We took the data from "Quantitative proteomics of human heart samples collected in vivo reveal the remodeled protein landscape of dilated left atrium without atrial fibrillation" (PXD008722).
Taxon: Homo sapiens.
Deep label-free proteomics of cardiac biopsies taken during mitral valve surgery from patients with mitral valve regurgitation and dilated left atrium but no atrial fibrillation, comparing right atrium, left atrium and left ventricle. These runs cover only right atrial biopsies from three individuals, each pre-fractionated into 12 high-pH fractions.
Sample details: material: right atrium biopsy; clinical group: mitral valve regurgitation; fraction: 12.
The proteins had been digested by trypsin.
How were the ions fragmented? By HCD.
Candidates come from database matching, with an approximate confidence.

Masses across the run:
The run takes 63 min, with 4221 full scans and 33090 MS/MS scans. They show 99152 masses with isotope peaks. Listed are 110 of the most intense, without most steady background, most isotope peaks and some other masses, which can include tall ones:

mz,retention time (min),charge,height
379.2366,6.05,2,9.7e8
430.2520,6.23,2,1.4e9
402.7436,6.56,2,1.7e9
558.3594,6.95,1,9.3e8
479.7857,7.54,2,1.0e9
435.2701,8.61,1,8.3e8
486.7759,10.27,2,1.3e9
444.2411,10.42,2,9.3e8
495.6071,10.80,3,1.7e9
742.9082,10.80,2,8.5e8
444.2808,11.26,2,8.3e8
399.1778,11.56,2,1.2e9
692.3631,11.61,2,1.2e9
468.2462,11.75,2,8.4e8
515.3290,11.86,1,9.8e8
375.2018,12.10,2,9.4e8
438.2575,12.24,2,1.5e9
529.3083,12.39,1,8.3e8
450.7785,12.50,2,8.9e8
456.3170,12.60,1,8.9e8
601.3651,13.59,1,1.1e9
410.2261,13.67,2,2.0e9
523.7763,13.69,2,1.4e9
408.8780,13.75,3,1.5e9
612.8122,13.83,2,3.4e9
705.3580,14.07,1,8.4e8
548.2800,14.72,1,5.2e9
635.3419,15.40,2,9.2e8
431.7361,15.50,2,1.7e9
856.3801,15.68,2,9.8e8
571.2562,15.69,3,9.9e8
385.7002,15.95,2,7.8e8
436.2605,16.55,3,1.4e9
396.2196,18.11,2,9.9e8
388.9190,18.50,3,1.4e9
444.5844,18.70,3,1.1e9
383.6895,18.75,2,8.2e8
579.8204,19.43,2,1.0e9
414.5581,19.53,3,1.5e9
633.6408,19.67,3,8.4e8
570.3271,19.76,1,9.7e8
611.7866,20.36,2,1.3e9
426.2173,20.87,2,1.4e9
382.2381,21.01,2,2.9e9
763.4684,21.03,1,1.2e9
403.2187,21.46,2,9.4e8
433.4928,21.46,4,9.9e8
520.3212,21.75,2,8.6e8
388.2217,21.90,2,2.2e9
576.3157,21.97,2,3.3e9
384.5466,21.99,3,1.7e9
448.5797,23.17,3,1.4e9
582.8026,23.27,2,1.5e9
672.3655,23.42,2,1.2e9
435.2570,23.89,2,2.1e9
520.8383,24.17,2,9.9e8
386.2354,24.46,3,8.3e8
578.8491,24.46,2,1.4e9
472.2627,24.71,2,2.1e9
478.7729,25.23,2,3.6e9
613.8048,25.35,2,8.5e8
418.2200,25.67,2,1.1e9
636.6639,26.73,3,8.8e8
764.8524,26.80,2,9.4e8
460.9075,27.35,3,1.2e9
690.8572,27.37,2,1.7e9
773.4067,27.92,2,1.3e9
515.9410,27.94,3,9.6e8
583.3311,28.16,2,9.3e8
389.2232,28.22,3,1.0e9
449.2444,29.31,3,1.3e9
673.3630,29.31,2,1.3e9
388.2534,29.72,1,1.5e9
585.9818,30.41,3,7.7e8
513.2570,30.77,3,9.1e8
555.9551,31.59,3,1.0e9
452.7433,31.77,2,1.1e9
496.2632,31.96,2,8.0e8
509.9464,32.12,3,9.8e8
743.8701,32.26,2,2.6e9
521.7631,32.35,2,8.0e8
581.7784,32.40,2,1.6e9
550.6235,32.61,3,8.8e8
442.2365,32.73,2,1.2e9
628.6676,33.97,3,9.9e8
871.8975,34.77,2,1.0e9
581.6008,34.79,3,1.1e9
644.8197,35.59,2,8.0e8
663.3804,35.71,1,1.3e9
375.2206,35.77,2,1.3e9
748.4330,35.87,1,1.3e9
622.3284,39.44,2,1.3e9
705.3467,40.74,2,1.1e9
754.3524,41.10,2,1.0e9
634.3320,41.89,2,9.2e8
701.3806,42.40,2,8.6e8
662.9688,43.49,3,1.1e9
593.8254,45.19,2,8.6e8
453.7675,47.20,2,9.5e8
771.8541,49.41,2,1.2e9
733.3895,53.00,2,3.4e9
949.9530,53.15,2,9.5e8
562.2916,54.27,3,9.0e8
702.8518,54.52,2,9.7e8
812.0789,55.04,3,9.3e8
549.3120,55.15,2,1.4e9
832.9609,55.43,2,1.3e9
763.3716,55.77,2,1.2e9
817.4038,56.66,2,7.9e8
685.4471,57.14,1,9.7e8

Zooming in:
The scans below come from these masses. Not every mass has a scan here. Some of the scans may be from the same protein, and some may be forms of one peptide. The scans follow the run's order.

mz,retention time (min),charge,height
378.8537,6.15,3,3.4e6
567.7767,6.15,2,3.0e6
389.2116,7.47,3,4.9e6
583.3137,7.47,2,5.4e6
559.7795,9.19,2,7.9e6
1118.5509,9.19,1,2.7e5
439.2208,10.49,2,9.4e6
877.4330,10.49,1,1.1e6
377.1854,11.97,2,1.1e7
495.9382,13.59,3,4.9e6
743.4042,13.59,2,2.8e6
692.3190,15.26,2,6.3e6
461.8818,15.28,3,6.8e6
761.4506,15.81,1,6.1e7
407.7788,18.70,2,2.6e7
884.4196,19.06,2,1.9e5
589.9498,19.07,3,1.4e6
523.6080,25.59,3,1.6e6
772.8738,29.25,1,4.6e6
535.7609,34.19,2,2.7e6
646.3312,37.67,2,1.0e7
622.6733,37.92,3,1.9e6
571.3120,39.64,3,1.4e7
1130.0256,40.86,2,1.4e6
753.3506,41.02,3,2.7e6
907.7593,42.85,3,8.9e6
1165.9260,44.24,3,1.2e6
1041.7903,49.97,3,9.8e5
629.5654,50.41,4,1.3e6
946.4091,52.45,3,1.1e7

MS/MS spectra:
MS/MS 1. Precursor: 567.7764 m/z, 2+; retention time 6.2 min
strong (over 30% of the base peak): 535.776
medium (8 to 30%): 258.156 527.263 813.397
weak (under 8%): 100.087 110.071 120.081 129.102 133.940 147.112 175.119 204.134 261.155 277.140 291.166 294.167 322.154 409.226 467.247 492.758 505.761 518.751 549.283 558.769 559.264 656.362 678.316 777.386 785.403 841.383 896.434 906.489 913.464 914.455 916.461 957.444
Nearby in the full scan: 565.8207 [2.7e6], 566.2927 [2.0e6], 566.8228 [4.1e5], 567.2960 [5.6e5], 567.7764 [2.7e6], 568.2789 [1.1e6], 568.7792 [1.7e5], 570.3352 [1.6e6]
Peak annotations: 175.119 = y1; 322.154 = y2; 841.383 = y6; 294.167 = b2; 813.397 = b6; 258.156 = y2-CH4SO; 678.316 = y5-CH4SO; 777.386 = y6-CH4SO; 277.140 = b2-NH3; 896.434 = b7-CH4SO; 785.403 = a6; 535.776 = p-CH4SO++; 558.769 = p-H2O++; 559.264 = p-NH3++; 110.071 = imm. H
Peptide: HRVQYEM(ox)R
Reliability: almost certain
Source protein: Small ribosomal subunit protein uS10m (MRPS10, P82664)

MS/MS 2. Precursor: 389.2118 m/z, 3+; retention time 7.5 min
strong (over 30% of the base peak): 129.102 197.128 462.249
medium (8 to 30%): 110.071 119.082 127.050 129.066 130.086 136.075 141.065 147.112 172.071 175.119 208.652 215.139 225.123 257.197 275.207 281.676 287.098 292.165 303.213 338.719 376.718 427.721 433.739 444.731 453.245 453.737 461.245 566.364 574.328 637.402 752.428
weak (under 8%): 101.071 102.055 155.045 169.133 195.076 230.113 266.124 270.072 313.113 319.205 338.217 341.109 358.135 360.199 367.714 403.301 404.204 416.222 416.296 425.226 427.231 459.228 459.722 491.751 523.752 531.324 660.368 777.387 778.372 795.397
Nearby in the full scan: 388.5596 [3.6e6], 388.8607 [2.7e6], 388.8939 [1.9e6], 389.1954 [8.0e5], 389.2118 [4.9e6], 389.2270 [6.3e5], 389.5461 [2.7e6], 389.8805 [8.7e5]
Peak annotations: 147.112 = y1; 275.207 = y2; 403.301 = y3; 566.364 = y4; 637.402 = y5; 319.205 = y5++; 752.428 = y6; 376.718 = y6++; 433.739 = y7++; 462.249 = y8++; 129.102 = y1-H2O; 130.086 = y1-NH3; 257.197 = y2-H2O; 367.714 = y6-H2O++; 425.226 = y7-NH3++; 453.245 = y8-H2O++; 453.737 = y8-NH3++; 225.123 = b2-H2O; 102.055 = a1; 215.139 = a2; 287.098 = int GND; 358.135 = int GNDA; 136.075 = imm. Y
Peptide: ELGNDAYKKK
Reliability: almost certain
Source protein: Stress-induced-phosphoprotein 1 (STIP1, P31948)

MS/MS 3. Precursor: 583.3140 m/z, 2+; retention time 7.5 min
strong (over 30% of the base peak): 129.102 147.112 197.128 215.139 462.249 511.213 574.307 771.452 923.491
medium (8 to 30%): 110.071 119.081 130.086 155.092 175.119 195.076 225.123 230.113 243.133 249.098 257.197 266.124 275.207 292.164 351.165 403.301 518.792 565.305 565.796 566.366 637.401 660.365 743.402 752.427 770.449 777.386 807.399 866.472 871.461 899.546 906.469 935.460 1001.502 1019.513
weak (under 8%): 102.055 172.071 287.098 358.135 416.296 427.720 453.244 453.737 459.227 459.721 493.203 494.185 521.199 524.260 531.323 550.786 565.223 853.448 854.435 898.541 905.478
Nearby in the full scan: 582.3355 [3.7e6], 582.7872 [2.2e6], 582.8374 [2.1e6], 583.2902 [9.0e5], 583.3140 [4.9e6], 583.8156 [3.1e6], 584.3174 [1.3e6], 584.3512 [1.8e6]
The same neutral mass as scan 2, in a different charge state and at about the same time. Recurring here: that scan's y1, y2, y3, y4, y5, y6 and y8++.
Peak annotations: 147.112 = y1; 275.207 = y2; 403.301 = y3; 566.366 = y4; 637.401 = y5; 752.427 = y6; 866.472 = y7; 923.491 = y8; 462.249 = y8++; 518.792 = y9++; 243.133 = b2; 1019.513 = b9; 129.102 = y1-H2O; 130.086 = y1-NH3; 257.197 = y2-H2O; 905.478 = y8-H2O; 906.469 = y8-NH3; 453.244 = y8-H2O++; 453.737 = y8-NH3++; 225.123 = b2-H2O; 511.213 = b5-H2O; 1001.502 = b9-H2O; 102.055 = a1; 215.139 = a2; 574.307 = p-H2O++; 172.071 = int GN; 287.098 = int GND; 292.164 = int YK; 358.135 = int GNDA
Peptide: ELGNDAYKKK
Reliability: almost certain
Source protein: Stress-induced-phosphoprotein 1 (STIP1, P31948)

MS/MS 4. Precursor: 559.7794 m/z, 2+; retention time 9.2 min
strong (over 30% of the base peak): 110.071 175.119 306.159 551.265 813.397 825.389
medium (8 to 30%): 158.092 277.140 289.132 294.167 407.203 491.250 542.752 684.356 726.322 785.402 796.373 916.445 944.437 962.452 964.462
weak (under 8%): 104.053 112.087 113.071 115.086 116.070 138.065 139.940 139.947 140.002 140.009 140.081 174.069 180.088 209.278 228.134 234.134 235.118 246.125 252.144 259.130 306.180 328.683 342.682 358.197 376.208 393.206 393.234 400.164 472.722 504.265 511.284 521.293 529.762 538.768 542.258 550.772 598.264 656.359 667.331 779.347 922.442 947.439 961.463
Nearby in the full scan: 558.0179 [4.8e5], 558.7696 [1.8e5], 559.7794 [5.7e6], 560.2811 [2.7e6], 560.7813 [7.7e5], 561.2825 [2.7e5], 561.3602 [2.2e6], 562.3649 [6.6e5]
Relative to scan 1, the neutral mass is about 15.99 Da lighter. Shared peaks include scan 1's b2, b6 and y1. Shifted by that mass: that scan's y2 to 306.159, y6 to 825.389.
Peak annotations: 175.119 = y1; 306.159 = y2; 598.264 = y4; 726.322 = y5; 825.389 = y6; 491.250 = y7++; 294.167 = b2; 393.234 = b3; 521.293 = b4; 684.356 = b5; 342.682 = b5++; 813.397 = b6; 407.203 = b6++; 944.437 = b7; 472.722 = b7++; 158.092 = y1-NH3; 289.132 = y2-NH3; 964.462 = y7-NH3; 277.140 = b2-NH3; 376.208 = b3-NH3; 504.265 = b4-NH3; 252.144 = b4-H2O++; 667.331 = b5-NH3; 796.373 = b6-NH3; 656.359 = a5; 785.402 = a6; 916.445 = a7; 550.772 = p-H2O++; 551.265 = p-NH3++; 228.134 = int VQ; 104.053 = imm. M; 110.071 = imm. H; 112.087 = imm. R-NH3
Peptide: HRVQYEMR
Reliability: almost certain
Source protein: Small ribosomal subunit protein uS10m (MRPS10, P82664)

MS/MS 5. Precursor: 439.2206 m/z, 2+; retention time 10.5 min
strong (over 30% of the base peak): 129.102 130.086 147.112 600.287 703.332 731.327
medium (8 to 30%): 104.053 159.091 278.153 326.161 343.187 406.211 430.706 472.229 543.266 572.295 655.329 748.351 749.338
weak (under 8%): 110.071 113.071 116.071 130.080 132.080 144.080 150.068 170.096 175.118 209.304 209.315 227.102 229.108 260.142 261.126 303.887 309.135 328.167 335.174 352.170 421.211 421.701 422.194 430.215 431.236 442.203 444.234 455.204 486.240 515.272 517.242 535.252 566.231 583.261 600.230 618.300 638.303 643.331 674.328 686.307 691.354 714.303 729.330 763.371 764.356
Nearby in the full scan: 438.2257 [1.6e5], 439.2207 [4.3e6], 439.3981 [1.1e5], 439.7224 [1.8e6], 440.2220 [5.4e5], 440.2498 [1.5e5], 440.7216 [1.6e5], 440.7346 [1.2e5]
Peak annotations: 147.112 = y1; 278.153 = y2; 335.174 = y3; 406.211 = y4; 535.252 = y5; 691.354 = y6; 343.187 = b2; 472.229 = b3; 543.266 = b4; 600.287 = b5; 731.327 = b6; 129.102 = y1-H2O; 130.086 = y1-NH3; 260.142 = y2-H2O; 261.126 = y2-NH3; 517.242 = y5-H2O; 674.328 = y6-NH3; 326.161 = b2-NH3; 455.204 = b3-NH3; 583.261 = b5-NH3; 714.303 = b6-NH3; 444.234 = a3; 515.272 = a4; 572.295 = a5; 703.332 = a6; 430.215 = p-H2O++; 430.706 = p-NH3++; 104.053 = imm. M; 159.091 = imm. W
Peptide: WREAGMK
Reliability: almost certain
Source protein: Enolase-phosphatase E1 (ENOPH1, Q9UHY7)

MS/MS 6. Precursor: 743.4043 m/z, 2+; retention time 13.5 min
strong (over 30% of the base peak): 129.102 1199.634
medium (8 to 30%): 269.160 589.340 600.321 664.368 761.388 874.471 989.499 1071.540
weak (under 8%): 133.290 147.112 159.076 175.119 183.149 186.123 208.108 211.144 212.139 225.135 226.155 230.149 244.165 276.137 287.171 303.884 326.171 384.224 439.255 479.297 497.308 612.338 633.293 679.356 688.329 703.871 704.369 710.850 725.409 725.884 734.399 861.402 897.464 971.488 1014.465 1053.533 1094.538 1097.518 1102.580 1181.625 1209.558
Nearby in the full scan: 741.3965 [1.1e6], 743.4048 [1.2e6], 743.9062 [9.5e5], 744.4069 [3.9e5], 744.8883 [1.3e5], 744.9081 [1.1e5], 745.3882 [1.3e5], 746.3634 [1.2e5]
Peak annotations: 147.112 = y1; 589.340 = y5; 704.369 = y6; 761.388 = y7; 874.471 = y8; 989.499 = y9; 1102.580 = y10; 1199.634 = y11; 600.321 = y11++; 664.368 = y12++; 159.076 = b2; 287.171 = b3; 384.224 = b4; 497.308 = b5; 612.338 = b6; 897.464 = b9; 129.102 = y1-H2O; 971.488 = y9-H2O; 1181.625 = y11-H2O; 269.160 = b3-H2O; 479.297 = b5-H2O; 734.399 = p-H2O++; 183.149 = int PI-CO; 211.144 = int PI; 212.139 = int TK-H2O; 226.155 = int KP; 230.149 = int TK; 326.171 = int PID; 439.255 = int PIDL
Peptide: GTKPIDLGN(deam)GQTRK
Reliability: almost certain
Source protein: Fumarylacetoacetase (FAH, P16930)

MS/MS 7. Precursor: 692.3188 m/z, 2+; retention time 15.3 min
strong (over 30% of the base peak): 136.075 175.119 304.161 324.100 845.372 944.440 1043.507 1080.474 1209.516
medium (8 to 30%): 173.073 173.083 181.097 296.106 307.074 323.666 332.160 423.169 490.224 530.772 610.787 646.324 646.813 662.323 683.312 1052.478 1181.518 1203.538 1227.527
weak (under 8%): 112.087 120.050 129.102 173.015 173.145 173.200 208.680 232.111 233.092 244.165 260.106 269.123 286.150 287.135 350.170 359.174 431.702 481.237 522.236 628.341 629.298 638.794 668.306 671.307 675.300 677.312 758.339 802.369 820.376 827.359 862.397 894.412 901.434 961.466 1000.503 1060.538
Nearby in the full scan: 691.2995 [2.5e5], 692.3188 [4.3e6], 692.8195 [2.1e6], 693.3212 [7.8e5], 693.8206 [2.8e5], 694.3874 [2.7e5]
Peak annotations: 175.119 = y1; 304.161 = y2; 490.224 = y4; 646.324 = y5; 323.666 = y5++; 862.397 = y7; 431.702 = y7++; 961.466 = y8; 481.237 = y8++; 1060.538 = y9; 530.772 = y9++; 610.787 = y10++; 324.100 = b2; 423.169 = b3; 522.236 = b4; 894.412 = b7; 1080.474 = b9; 1209.516 = b10; 286.150 = y2-H2O; 287.135 = y2-NH3; 629.298 = y5-NH3; 758.339 = y6-NH3; 845.372 = y7-NH3; 944.440 = y8-NH3; 1043.507 = y9-NH3; 1203.538 = y10-NH3; 296.106 = a2; 1052.478 = a9; 1181.518 = a10; 683.312 = p-H2O++; 232.111 = int C(cam)V-CO; 260.106 = int C(cam)V; 359.174 = int C(cam)VV; 112.087 = imm. R-NH3; 136.075 = imm. Y
Peptide: YC(cam)VVSERGEER
Reliability: almost certain
Source protein: Netrin-1 (NTN1, O95631)

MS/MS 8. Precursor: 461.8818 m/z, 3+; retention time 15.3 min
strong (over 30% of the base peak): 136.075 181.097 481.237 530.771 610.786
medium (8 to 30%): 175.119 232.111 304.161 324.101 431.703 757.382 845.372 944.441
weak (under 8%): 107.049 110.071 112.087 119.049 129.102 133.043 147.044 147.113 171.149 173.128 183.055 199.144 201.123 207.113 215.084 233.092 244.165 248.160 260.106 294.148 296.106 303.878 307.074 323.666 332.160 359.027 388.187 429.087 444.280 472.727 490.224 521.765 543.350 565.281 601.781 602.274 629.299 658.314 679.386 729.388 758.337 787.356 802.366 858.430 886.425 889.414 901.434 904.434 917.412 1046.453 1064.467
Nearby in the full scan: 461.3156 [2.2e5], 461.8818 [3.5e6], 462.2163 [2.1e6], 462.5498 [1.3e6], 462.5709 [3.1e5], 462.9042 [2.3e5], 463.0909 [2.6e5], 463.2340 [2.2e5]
Same neutral mass as scan 7, in a different charge state and at about the same time. The peaks in common include scan 7's y1, y2, y4, y5++, y7++, y8++, y9++ and y10++.
Peak annotations: 175.119 = y1; 304.161 = y2; 490.224 = y4; 323.666 = y5++; 388.187 = y6++; 431.703 = y7++; 481.237 = y8++; 530.771 = y9++; 610.786 = y10++; 324.101 = b2; 629.299 = y5-NH3; 758.337 = y6-NH3; 845.372 = y7-NH3; 944.441 = y8-NH3; 472.727 = y8-NH3++; 521.765 = y9-H2O++; 601.781 = y10-H2O++; 602.274 = y10-NH3++; 296.106 = a2; 171.149 = int VV-CO; 199.144 = int VV; 232.111 = int C(cam)V-CO; 260.106 = int C(cam)V; 112.087 = imm. R-NH3; 133.043 = imm. C(cam); 136.075 = imm. Y
Peptide: YC(cam)VVSERGEER
Reliability: almost certain
Source protein: Netrin-1 (NTN1, O95631)

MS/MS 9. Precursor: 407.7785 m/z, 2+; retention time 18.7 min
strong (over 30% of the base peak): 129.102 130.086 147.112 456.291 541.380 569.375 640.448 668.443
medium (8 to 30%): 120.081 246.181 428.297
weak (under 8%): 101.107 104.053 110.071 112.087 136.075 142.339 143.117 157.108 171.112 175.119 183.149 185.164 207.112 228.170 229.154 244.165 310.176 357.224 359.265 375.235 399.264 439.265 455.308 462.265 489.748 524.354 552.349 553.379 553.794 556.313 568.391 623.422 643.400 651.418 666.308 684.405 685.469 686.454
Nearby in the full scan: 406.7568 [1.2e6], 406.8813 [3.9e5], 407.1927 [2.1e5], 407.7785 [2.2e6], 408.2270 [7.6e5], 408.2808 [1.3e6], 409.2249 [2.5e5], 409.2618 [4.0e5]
Peak annotations: 147.112 = y1; 246.181 = y2; 359.265 = y3; 357.224 = b3; 456.291 = b4; 569.375 = b5; 668.443 = b6; 129.102 = y1-H2O; 130.086 = y1-NH3; 228.170 = y2-H2O; 229.154 = y2-NH3; 439.265 = b4-NH3; 552.349 = b5-NH3; 651.418 = b6-NH3; 428.297 = a4; 541.380 = a5; 640.448 = a6; 399.264 = p-NH3++; 101.107 = imm. K; 112.087 = imm. R-NH3
Peptide: RLSVLVK
Reliability: more likely than not
Not ruled out: RSLVLVK - less likely
Source protein: Small ribosomal subunit protein uS10m (MRPS10, P82664), if the peptide is right

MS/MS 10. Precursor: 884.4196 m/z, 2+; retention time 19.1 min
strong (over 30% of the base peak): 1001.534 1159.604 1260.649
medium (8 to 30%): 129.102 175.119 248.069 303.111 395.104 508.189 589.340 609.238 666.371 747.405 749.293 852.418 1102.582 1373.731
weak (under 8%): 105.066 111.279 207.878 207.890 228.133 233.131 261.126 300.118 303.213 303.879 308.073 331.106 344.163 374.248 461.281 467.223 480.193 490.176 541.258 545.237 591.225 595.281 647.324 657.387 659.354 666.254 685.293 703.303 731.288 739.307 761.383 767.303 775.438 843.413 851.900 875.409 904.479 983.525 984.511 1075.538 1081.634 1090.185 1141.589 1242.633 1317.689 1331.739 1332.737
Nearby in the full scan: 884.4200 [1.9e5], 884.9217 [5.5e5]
Peak annotations: 175.119 = y1; 303.213 = y2; 374.248 = y3; 461.281 = y4; 589.340 = y5; 775.438 = y7; 904.479 = y8; 1001.534 = y9; 1102.582 = y10; 1159.604 = y11; 1260.649 = y12; 1373.731 = y13; 248.069 = b2; 395.104 = b3; 508.189 = b4; 609.238 = b5; 666.254 = b6; 767.303 = b7; 983.525 = y9-H2O; 984.511 = y9-NH3; 1141.589 = y11-H2O; 1242.633 = y12-H2O; 331.106 = b3-CH4SO; 490.176 = b4-H2O; 545.237 = b5-CH4SO; 591.225 = b5-H2O; 703.303 = b7-CH4SO; 749.293 = b7-H2O; 480.193 = a4; 739.307 = a7; 852.418 = p-CH4SO++; 875.409 = p-H2O++; 228.133 = int VQ; 233.131 = int M(ox)L-CO; 261.126 = int M(ox)L; 308.073 = int C(cam)M(ox); 541.258 = int PESVQ
Peptide: SC(cam)M(ox)LTGTPESVQSAKR
Reliability: almost certain
Source protein: Far upstream element-binding protein 1 (FUBP1, Q96AE4)

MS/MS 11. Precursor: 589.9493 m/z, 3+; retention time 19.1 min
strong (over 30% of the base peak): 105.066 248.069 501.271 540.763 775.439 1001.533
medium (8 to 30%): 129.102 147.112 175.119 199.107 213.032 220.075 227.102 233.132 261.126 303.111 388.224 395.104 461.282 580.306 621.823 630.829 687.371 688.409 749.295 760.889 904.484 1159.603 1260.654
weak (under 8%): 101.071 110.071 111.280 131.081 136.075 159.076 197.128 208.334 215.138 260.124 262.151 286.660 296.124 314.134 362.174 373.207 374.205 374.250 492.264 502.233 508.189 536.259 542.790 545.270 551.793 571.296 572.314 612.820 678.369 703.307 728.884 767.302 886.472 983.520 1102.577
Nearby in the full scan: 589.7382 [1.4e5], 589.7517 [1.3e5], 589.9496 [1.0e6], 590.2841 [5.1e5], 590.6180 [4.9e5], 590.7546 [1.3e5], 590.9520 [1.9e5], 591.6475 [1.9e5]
Same neutral mass as scan 10, in a different charge state and at about the same time. Shared peaks include that scan's y3, y4, y7, y8, y9, y10, y11 and y12.
Peak annotations: 175.119 = y1; 374.250 = y3; 461.282 = y4; 688.409 = y6; 775.439 = y7; 388.224 = y7++; 904.484 = y8; 1001.533 = y9; 501.271 = y9++; 1102.577 = y10; 551.793 = y10++; 1159.603 = y11; 580.306 = y11++; 1260.654 = y12; 630.829 = y12++; 687.371 = y13++; 760.889 = y14++; 248.069 = b2; 395.104 = b3; 508.189 = b4; 767.302 = b7; 572.314 = y5-NH3; 286.660 = y5-NH3++; 886.472 = y8-H2O; 983.520 = y9-H2O; 492.264 = y9-H2O++; 542.790 = y10-H2O++; 571.296 = y11-H2O++; 621.823 = y12-H2O++; 678.369 = y13-H2O++; 728.884 = y14-CH4SO++; 703.307 = b7-CH4SO; 749.295 = b7-H2O; 220.075 = a2; 131.081 = int TG-CO; 159.076 = int TG; 197.128 = int LT-H2O; 199.107 = int TP; 215.138 = int LT; 227.102 = int PE; 233.132 = int M(ox)L-CO; 260.124 = int TGT; 261.126 = int M(ox)L; 296.124 = int PES-H2O; 314.134 = int PES; 362.174 = int M(ox)LT; 373.207 = int LTGT; 101.071 = imm. Q
Peptide: SC(cam)M(ox)LTGTPESVQSAKR
Reliability: almost certain
Source protein: Far upstream element-binding protein 1 (FUBP1, Q96AE4)

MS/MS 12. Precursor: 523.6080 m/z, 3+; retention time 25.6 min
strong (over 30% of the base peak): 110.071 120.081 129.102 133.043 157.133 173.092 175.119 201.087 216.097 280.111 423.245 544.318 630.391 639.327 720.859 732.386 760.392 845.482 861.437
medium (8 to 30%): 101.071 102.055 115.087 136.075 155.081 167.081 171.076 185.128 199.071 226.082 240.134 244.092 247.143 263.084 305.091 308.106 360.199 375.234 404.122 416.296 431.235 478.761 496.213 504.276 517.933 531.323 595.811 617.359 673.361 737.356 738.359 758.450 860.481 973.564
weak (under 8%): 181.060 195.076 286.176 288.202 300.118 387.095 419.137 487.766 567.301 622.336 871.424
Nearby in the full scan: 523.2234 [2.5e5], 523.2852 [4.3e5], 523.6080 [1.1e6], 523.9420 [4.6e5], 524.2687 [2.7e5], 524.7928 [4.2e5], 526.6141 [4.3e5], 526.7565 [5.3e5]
Peak annotations: 175.119 = y1; 375.234 = y3; 504.276 = y4; 617.359 = y5; 732.386 = y6; 860.481 = y7; 973.564 = y8; 567.301 = y9++; 595.811 = y10++; 639.327 = y11++; 720.859 = y12++; 517.933 = p-NH3+++; 305.091 = int SGC(cam); 102.055 = imm. E; 133.043 = imm. C(cam); 136.075 = imm. Y
Peptide: KYSGC(cam)LKDIEISR
Reliability: almost certain
Source protein: Laminin subunit alpha-2 (LAMA2, P24043)

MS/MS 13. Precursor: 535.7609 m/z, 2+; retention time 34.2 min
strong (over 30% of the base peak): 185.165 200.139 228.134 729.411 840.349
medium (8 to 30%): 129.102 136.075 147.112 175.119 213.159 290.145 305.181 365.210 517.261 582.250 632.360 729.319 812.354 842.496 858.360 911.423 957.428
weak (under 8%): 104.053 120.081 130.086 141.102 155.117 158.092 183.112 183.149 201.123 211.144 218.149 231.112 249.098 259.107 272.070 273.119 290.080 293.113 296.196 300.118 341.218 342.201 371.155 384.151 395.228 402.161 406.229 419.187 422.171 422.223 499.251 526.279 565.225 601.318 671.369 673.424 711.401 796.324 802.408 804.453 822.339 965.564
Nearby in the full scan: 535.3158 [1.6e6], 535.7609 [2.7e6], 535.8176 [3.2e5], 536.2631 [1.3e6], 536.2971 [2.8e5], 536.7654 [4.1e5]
Peak annotations: 175.119 = y1; 290.145 = y2; 419.187 = y3; 582.250 = y4; 729.319 = y5; 858.360 = y6; 957.428 = y7; 213.159 = b2; 342.201 = b3; 158.092 = y1-NH3; 273.119 = y2-NH3; 402.161 = y3-NH3; 565.225 = y4-NH3; 840.349 = y6-H2O; 185.165 = a2; 293.113 = int YE; 120.081 = imm. F; 136.075 = imm. Y
Peptide: LVT(fo)FYEDR
Reliability: highly likely
Source protein: Ketimine reductase mu-crystallin (CRYM, Q14894)

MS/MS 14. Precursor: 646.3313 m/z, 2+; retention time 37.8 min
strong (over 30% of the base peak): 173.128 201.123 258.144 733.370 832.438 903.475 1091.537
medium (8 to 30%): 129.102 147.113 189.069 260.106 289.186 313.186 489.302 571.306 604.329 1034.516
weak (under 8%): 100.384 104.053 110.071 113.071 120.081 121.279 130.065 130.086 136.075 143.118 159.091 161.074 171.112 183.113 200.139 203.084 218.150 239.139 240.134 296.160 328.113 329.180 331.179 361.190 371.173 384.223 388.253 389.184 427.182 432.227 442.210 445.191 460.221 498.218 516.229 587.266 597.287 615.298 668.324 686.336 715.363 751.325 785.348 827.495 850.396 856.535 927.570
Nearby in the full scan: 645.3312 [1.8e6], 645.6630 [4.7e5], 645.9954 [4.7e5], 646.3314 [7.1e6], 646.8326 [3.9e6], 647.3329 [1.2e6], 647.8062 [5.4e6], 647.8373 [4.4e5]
Peak annotations: 147.113 = y1; 218.150 = y2; 289.186 = y3; 388.253 = y4; 489.302 = y5; 604.329 = y6; 733.370 = y7; 832.438 = y8; 903.475 = y9; 1034.516 = y10; 1091.537 = y11; 201.123 = b2; 258.144 = b3; 389.184 = b4; 460.221 = b5; 129.102 = y1-H2O; 130.086 = y1-NH3; 200.139 = y2-H2O; 715.363 = y7-H2O; 183.113 = b2-H2O; 240.134 = b3-H2O; 371.173 = b4-H2O; 442.210 = b5-H2O; 785.348 = b8-H2O; 173.128 = a2; 361.190 = a4; 432.227 = a5; 143.118 = int LG-CO; 161.074 = int GM-CO; 171.112 = int LG; 189.069 = int GM; 203.084 = int MA; 260.106 = int GMA; 445.191 = int VEDT; 104.053 = imm. M
Peptide: SLGMAVEDTVAAK
Reliability: almost certain
Source protein: Ketimine reductase mu-crystallin (CRYM, Q14894)

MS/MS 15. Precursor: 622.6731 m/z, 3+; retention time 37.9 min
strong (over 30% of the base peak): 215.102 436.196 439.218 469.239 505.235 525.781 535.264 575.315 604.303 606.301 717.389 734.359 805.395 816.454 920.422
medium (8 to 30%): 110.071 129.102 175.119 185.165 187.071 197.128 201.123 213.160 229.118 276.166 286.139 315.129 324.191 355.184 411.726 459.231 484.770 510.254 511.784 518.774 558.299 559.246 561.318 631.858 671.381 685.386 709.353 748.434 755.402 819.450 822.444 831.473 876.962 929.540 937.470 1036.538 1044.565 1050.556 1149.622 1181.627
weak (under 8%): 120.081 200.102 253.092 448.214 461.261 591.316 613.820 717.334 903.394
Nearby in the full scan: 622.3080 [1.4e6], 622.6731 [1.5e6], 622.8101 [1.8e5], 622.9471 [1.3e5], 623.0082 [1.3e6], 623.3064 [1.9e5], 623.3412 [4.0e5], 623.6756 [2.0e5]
Peak annotations: 175.119 = y1; 276.166 = y2; 448.214 = y4; 505.235 = y5; 604.303 = y6; 717.389 = y7; 816.454 = y8; 929.540 = y9; 1044.565 = y10; 1181.627 = y11; 591.316 = y11++; 755.402 = y14++; 819.450 = y15++; 876.962 = y16++; 229.118 = b2; 685.386 = b6; 822.444 = b7; 411.726 = b7++; 937.470 = b8; 469.239 = b8++; 1050.556 = b9; 525.781 = b9++; 1149.622 = b10; 575.315 = b10++; 631.858 = b11++; 201.123 = a2; 185.165 = int IV-CO; 213.160 = int IV; 253.092 = int HD; 110.071 = imm. H
Peptide: LDKSQIHDIVLVGGS(fo)TR
Reliability: more likely than not
Not ruled out: LDKSQIHDIVLVGGST(fo)R - less likely
Source protein: Heat shock cognate 71 kDa protein (HSPA8, P11142)

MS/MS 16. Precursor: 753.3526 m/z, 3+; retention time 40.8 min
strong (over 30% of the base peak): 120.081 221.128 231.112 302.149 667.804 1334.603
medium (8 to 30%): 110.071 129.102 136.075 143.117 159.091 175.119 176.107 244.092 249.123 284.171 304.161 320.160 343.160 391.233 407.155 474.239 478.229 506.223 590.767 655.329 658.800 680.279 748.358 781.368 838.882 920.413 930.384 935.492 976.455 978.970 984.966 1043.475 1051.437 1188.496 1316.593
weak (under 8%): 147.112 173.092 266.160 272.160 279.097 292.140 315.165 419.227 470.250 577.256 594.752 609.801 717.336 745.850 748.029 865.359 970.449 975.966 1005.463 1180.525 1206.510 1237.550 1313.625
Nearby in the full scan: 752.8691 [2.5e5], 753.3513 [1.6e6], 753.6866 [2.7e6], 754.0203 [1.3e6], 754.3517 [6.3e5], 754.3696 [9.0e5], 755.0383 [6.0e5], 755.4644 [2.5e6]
Peak annotations: 147.112 = y1; 284.171 = y2; 470.250 = y3; 655.329 = y5; 930.384 = y7; 1043.475 = y8; 1180.525 = y9; 590.767 = y9++; 1237.550 = y10; 1334.603 = y11; 667.804 = y11++; 717.336 = y12++; 745.850 = y13++; 781.368 = y14++; 838.882 = y15++; 920.413 = y16++; 1005.463 = y18++; 249.123 = b2; 320.160 = b3; 419.227 = b4; 129.102 = y1-H2O; 266.160 = y2-H2O; 1316.593 = y11-H2O; 658.800 = y11-H2O++; 231.112 = b2-H2O; 302.149 = b3-H2O; 221.128 = a2; 391.233 = a4; 173.092 = int TA; 244.092 = int DAG; 272.160 = int TAV; 279.097 = int YD; 292.140 = int PGH; 343.160 = int DAGV; 407.155 = int YDAG; 680.279 = int PGHLC(cam)D; 110.071 = imm. H; 120.081 = imm. F; 136.075 = imm. Y; 159.091 = imm. W
Peptide: FTAVYDAGVPGHLC(cam)DGQWHK
Reliability: almost certain
Source protein: Laminin subunit alpha-2 (LAMA2, P24043)

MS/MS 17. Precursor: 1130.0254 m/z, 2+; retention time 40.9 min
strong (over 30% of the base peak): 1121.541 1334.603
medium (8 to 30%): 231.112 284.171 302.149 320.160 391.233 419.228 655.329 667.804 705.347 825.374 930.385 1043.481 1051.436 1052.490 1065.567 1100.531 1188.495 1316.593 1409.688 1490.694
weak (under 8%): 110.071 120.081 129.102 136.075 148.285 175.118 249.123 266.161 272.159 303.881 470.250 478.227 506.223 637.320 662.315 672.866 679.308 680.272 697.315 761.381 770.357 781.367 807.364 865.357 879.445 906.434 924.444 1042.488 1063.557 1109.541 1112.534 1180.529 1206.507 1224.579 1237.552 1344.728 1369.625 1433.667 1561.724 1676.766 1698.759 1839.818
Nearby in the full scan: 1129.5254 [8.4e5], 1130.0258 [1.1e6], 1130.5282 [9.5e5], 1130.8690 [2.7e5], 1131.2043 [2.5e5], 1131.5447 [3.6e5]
Peak annotations: 284.171 = y2; 470.250 = y3; 655.329 = y5; 770.357 = y6; 930.385 = y7; 1180.529 = y9; 1237.552 = y10; 1334.603 = y11; 667.804 = y11++; 1433.667 = y12; 1490.694 = y13; 1561.724 = y14; 781.367 = y14++; 1676.766 = y15; 1839.818 = y16; 249.123 = b2; 320.160 = b3; 419.228 = b4; 697.315 = b6; 825.374 = b8; 924.444 = b9; 129.102 = y1-H2O; 266.161 = y2-H2O; 1316.593 = y11-H2O; 231.112 = b2-H2O; 302.149 = b3-H2O; 679.308 = b6-H2O; 807.364 = b8-H2O; 906.434 = b9-H2O; 391.233 = a4; 272.159 = int TAV; 110.071 = imm. H; 120.081 = imm. F; 136.075 = imm. Y
Peptide: FTAVYDAGVPGHLC(cam)DGQWHK as its M+1 isotope
Reliability: almost certain
Source protein: Laminin subunit alpha-2 (LAMA2, P24043)

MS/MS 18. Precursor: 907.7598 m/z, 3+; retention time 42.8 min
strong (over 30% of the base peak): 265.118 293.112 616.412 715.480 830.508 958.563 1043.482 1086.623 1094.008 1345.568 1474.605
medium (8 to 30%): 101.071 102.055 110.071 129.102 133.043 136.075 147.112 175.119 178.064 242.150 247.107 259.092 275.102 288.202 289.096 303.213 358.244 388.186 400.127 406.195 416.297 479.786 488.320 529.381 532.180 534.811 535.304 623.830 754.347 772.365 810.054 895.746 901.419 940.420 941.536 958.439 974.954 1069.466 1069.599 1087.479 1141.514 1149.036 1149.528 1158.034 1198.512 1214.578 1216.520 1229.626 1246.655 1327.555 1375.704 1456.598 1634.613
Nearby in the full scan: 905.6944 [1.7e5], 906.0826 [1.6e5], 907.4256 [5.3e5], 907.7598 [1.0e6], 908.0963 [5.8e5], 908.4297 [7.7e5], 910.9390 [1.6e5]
Peak annotations: 147.112 = y1; 303.213 = y2; 416.297 = y3; 529.381 = y4; 616.412 = y5; 715.480 = y6; 358.244 = y6++; 830.508 = y7; 958.563 = y8; 479.786 = y8++; 1086.623 = y9; 1246.655 = y10; 623.830 = y10++; 1375.704 = y11; 974.954 = y15++; 1043.482 = y16++; 1094.008 = y17++; 1158.034 = y18++; 1214.578 = y19++; 810.054 = y19+++; 293.112 = b2; 406.195 = b3; 772.365 = b6; 958.439 = b7; 1087.479 = b8; 1216.520 = b9; 1345.568 = b10; 1474.605 = b11; 129.102 = y1-H2O; 941.536 = y8-NH3; 1069.599 = y9-NH3; 534.811 = y9-H2O++; 535.304 = y9-NH3++; 1229.626 = y10-NH3; 1149.036 = y18-H2O++; 1149.528 = y18-NH3++; 275.102 = b2-H2O; 388.186 = b3-H2O; 754.347 = b6-H2O; 940.420 = b7-H2O; 1069.466 = b8-H2O; 1198.512 = b9-H2O; 1327.555 = b10-H2O; 1456.598 = b11-H2O; 102.055 = a1; 265.118 = a2; 901.419 = p-H2O+++; 242.150 = int LQ; 259.092 = int EE; 289.096 = int C(cam)Q; 532.180 = int C(cam)QQD; 101.071 = imm. Q; 110.071 = imm. H; 133.043 = imm. C(cam); 136.075 = imm. Y
Peptide: EYLQTHWEEEEC(cam)QQDVSLLRK as its M+1 isotope
Reliability: almost certain
Source protein: Enolase-phosphatase E1 (ENOPH1, Q9UHY7)

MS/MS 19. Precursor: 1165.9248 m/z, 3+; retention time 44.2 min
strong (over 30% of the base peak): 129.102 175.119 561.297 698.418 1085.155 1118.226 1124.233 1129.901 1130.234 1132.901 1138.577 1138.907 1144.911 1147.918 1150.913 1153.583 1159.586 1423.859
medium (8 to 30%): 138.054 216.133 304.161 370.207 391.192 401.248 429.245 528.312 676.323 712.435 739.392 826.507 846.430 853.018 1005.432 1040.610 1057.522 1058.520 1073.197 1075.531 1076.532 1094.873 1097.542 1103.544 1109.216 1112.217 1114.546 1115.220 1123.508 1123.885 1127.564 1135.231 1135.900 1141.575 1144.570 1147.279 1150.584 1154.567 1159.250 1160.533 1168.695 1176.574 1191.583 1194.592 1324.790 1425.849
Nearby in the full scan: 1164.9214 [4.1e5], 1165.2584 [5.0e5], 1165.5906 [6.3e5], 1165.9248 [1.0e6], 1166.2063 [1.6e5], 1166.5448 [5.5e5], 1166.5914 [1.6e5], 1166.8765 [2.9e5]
Peak annotations: no ion series assigned
Peptide: not identified

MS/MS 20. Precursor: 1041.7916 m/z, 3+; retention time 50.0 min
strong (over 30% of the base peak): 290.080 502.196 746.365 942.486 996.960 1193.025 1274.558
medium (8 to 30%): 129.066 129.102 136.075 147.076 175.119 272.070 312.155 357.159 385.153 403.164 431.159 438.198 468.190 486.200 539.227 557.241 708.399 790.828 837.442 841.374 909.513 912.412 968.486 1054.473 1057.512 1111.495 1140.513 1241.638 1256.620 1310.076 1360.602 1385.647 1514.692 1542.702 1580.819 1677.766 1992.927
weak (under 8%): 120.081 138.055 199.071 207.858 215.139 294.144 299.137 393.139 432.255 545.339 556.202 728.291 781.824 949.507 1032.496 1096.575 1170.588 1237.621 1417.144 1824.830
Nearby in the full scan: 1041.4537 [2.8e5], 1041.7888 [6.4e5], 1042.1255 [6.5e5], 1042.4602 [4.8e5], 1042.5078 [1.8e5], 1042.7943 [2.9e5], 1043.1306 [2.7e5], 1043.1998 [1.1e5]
Peak annotations: 175.119 = y1; 432.255 = y3; 545.339 = y4; 708.399 = y5; 837.442 = y6; 968.486 = y7; 1096.575 = y8; 1256.620 = y9; 1385.647 = y10; 1514.692 = y11; 1677.766 = y12; 1824.830 = y13; 1992.927 = y15; 996.960 = y15++; 1054.473 = y16++; 1111.495 = y17++; 1193.025 = y18++; 1274.558 = y19++; 1310.076 = y20++; 1360.602 = y21++; 1417.144 = y22++; 290.080 = b2; 403.164 = b3; 272.070 = b2-H2O; 385.153 = b3-H2O; 486.200 = b4-H2O; 557.241 = b5-H2O; 215.139 = int LT; 393.139 = int YND; 556.202 = int YYND; 120.081 = imm. F; 136.075 = imm. Y
Peptide: EC(cam)LTAYYNDPAFYEEC(cam)KMEYLKER as its M+1 isotope
Reliability: almost certain
Source protein: COX assembly mitochondrial protein homolog (CMC1, Q7Z7K0)

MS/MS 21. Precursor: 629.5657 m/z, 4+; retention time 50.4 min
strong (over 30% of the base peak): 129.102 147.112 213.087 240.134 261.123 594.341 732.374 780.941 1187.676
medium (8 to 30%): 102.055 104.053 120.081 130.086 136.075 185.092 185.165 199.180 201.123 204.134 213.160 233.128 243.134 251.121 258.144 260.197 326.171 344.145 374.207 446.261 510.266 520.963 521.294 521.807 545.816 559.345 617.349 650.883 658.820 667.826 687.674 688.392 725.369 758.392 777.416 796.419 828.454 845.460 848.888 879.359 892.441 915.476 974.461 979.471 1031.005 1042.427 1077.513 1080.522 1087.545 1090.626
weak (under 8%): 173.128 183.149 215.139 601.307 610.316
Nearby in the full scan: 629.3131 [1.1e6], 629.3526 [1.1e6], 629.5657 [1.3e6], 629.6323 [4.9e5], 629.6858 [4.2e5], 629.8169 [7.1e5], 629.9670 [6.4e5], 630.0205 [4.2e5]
Peak annotations: no ion series assigned
Peptide: not identified

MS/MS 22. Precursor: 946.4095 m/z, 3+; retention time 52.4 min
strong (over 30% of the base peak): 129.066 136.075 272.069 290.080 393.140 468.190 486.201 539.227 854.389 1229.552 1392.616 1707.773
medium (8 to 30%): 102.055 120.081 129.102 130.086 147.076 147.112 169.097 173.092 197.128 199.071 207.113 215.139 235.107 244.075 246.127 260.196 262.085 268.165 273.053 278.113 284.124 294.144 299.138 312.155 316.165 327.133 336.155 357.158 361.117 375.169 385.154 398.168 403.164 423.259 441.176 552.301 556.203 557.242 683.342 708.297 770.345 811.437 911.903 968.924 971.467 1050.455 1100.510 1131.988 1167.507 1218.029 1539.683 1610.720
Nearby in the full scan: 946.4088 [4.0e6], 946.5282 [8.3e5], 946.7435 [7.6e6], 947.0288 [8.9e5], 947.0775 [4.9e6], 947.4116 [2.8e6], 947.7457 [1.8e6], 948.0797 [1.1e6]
Peak annotations: 147.112 = y1; 260.196 = y2; 423.259 = y3; 552.301 = y4; 683.342 = y5; 811.437 = y6; 971.467 = y7; 1100.510 = y8; 1229.552 = y9; 1392.616 = y10; 1539.683 = y11; 770.345 = y11++; 1610.720 = y12; 1707.773 = y13; 854.389 = y13++; 911.903 = y14++; 968.924 = y15++; 1050.455 = y16++; 1131.988 = y17++; 1167.507 = y18++; 1218.029 = y19++; 290.080 = b2; 403.164 = b3; 129.102 = y1-H2O; 130.086 = y1-NH3; 272.069 = b2-H2O; 385.154 = b3-H2O; 486.201 = b4-H2O; 557.242 = b5-H2O; 102.055 = a1; 262.085 = a2; 375.169 = a3; 169.097 = int PA; 173.092 = int TA; 197.128 = int LT-H2O; 207.113 = int AY-CO; 215.139 = int LT; 235.107 = int AY; 278.113 = int YN; 284.124 = int DPA; 299.138 = int YY-CO; 316.165 = int PAF; 327.133 = int YY; 336.155 = int TAY; 393.140 = int YND; 398.168 = int AYY; 441.176 = int YYN; 556.203 = int YYND; 120.081 = imm. F; 136.075 = imm. Y
Peptide: EC(cam)LTAYYNDPAFYEEC(cam)KMEYLK
Reliability: almost certain
Source protein: COX assembly mitochondrial protein homolog (CMC1, Q7Z7K0)

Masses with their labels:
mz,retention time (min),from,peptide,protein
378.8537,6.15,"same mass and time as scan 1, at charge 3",HRVQYEM(ox)R,MRPS10
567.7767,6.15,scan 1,HRVQYEM(ox)R,MRPS10
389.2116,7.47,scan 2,ELGNDAYKKK,STIP1
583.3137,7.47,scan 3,ELGNDAYKKK,STIP1
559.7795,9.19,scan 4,HRVQYEMR,MRPS10
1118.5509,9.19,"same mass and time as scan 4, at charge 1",HRVQYEMR,MRPS10
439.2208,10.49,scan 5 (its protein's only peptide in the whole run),WREAGMK,ENOPH1 (rests on one peptide)
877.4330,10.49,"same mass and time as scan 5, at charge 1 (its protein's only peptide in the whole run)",WREAGMK,ENOPH1 (rests on one peptide)
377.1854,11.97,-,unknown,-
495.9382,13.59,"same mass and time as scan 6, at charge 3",GTKPIDLGN(deam)GQTRK,FAH
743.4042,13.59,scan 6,GTKPIDLGN(deam)GQTRK,FAH
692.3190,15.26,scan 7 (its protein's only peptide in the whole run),YC(cam)VVSERGEER,NTN1 (rests on one peptide)
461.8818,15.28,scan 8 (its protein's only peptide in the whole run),YC(cam)VVSERGEER,NTN1 (rests on one peptide)
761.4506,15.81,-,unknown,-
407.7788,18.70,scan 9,RLSVLVK (uncertain),"MRPS10, if the peptide is right"
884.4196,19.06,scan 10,SC(cam)M(ox)LTGTPESVQSAKR,FUBP1
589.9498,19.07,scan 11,SC(cam)M(ox)LTGTPESVQSAKR,FUBP1
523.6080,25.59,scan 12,KYSGC(cam)LKDIEISR,LAMA2
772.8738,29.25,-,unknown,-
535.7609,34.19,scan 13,LVT(fo)FYEDR,CRYM
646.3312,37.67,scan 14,SLGMAVEDTVAAK,CRYM
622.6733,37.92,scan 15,LDKSQIHDIVLVGGS(fo)TR (site uncertain),HSPA8
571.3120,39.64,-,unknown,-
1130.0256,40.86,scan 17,FTAVYDAGVPGHLC(cam)DGQWHK as its M+1 isotope,LAMA2
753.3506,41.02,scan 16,FTAVYDAGVPGHLC(cam)DGQWHK,LAMA2
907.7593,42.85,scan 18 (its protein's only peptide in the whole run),EYLQTHWEEEEC(cam)QQDVSLLRK as its M+1 isotope,ENOPH1 (rests on one peptide)
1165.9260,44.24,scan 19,unknown,-
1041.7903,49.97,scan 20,EC(cam)LTAYYNDPAFYEEC(cam)KMEYLKER as its M+1 isotope,CMC1
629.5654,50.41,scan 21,unknown,-
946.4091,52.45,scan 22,EC(cam)LTAYYNDPAFYEEC(cam)KMEYLK,CMC1

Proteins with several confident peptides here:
- Scans 5 and 18: 2 peptides of Enolase-phosphatase E1 (ENOPH1, Q9UHY7). These scans cover residues 41-61 and 142-148 of its 261 residues.
- Scans 12, 16 and 17: 2 peptides of Laminin subunit alpha-2 (LAMA2, P24043). These scans cover residues 2491-2503 and 3008-3027 of its 3122 residues.
- Scans 13 and 14: 2 peptides of Ketimine reductase mu-crystallin (CRYM, Q14894). These scans cover residues 76-83 and 292-304 of its 314 residues.
- Scans 20 and 22: 2 peptides of COX assembly mitochondrial protein homolog (CMC1, Q7Z7K0). These scans cover residues 62-85 of its 106 residues.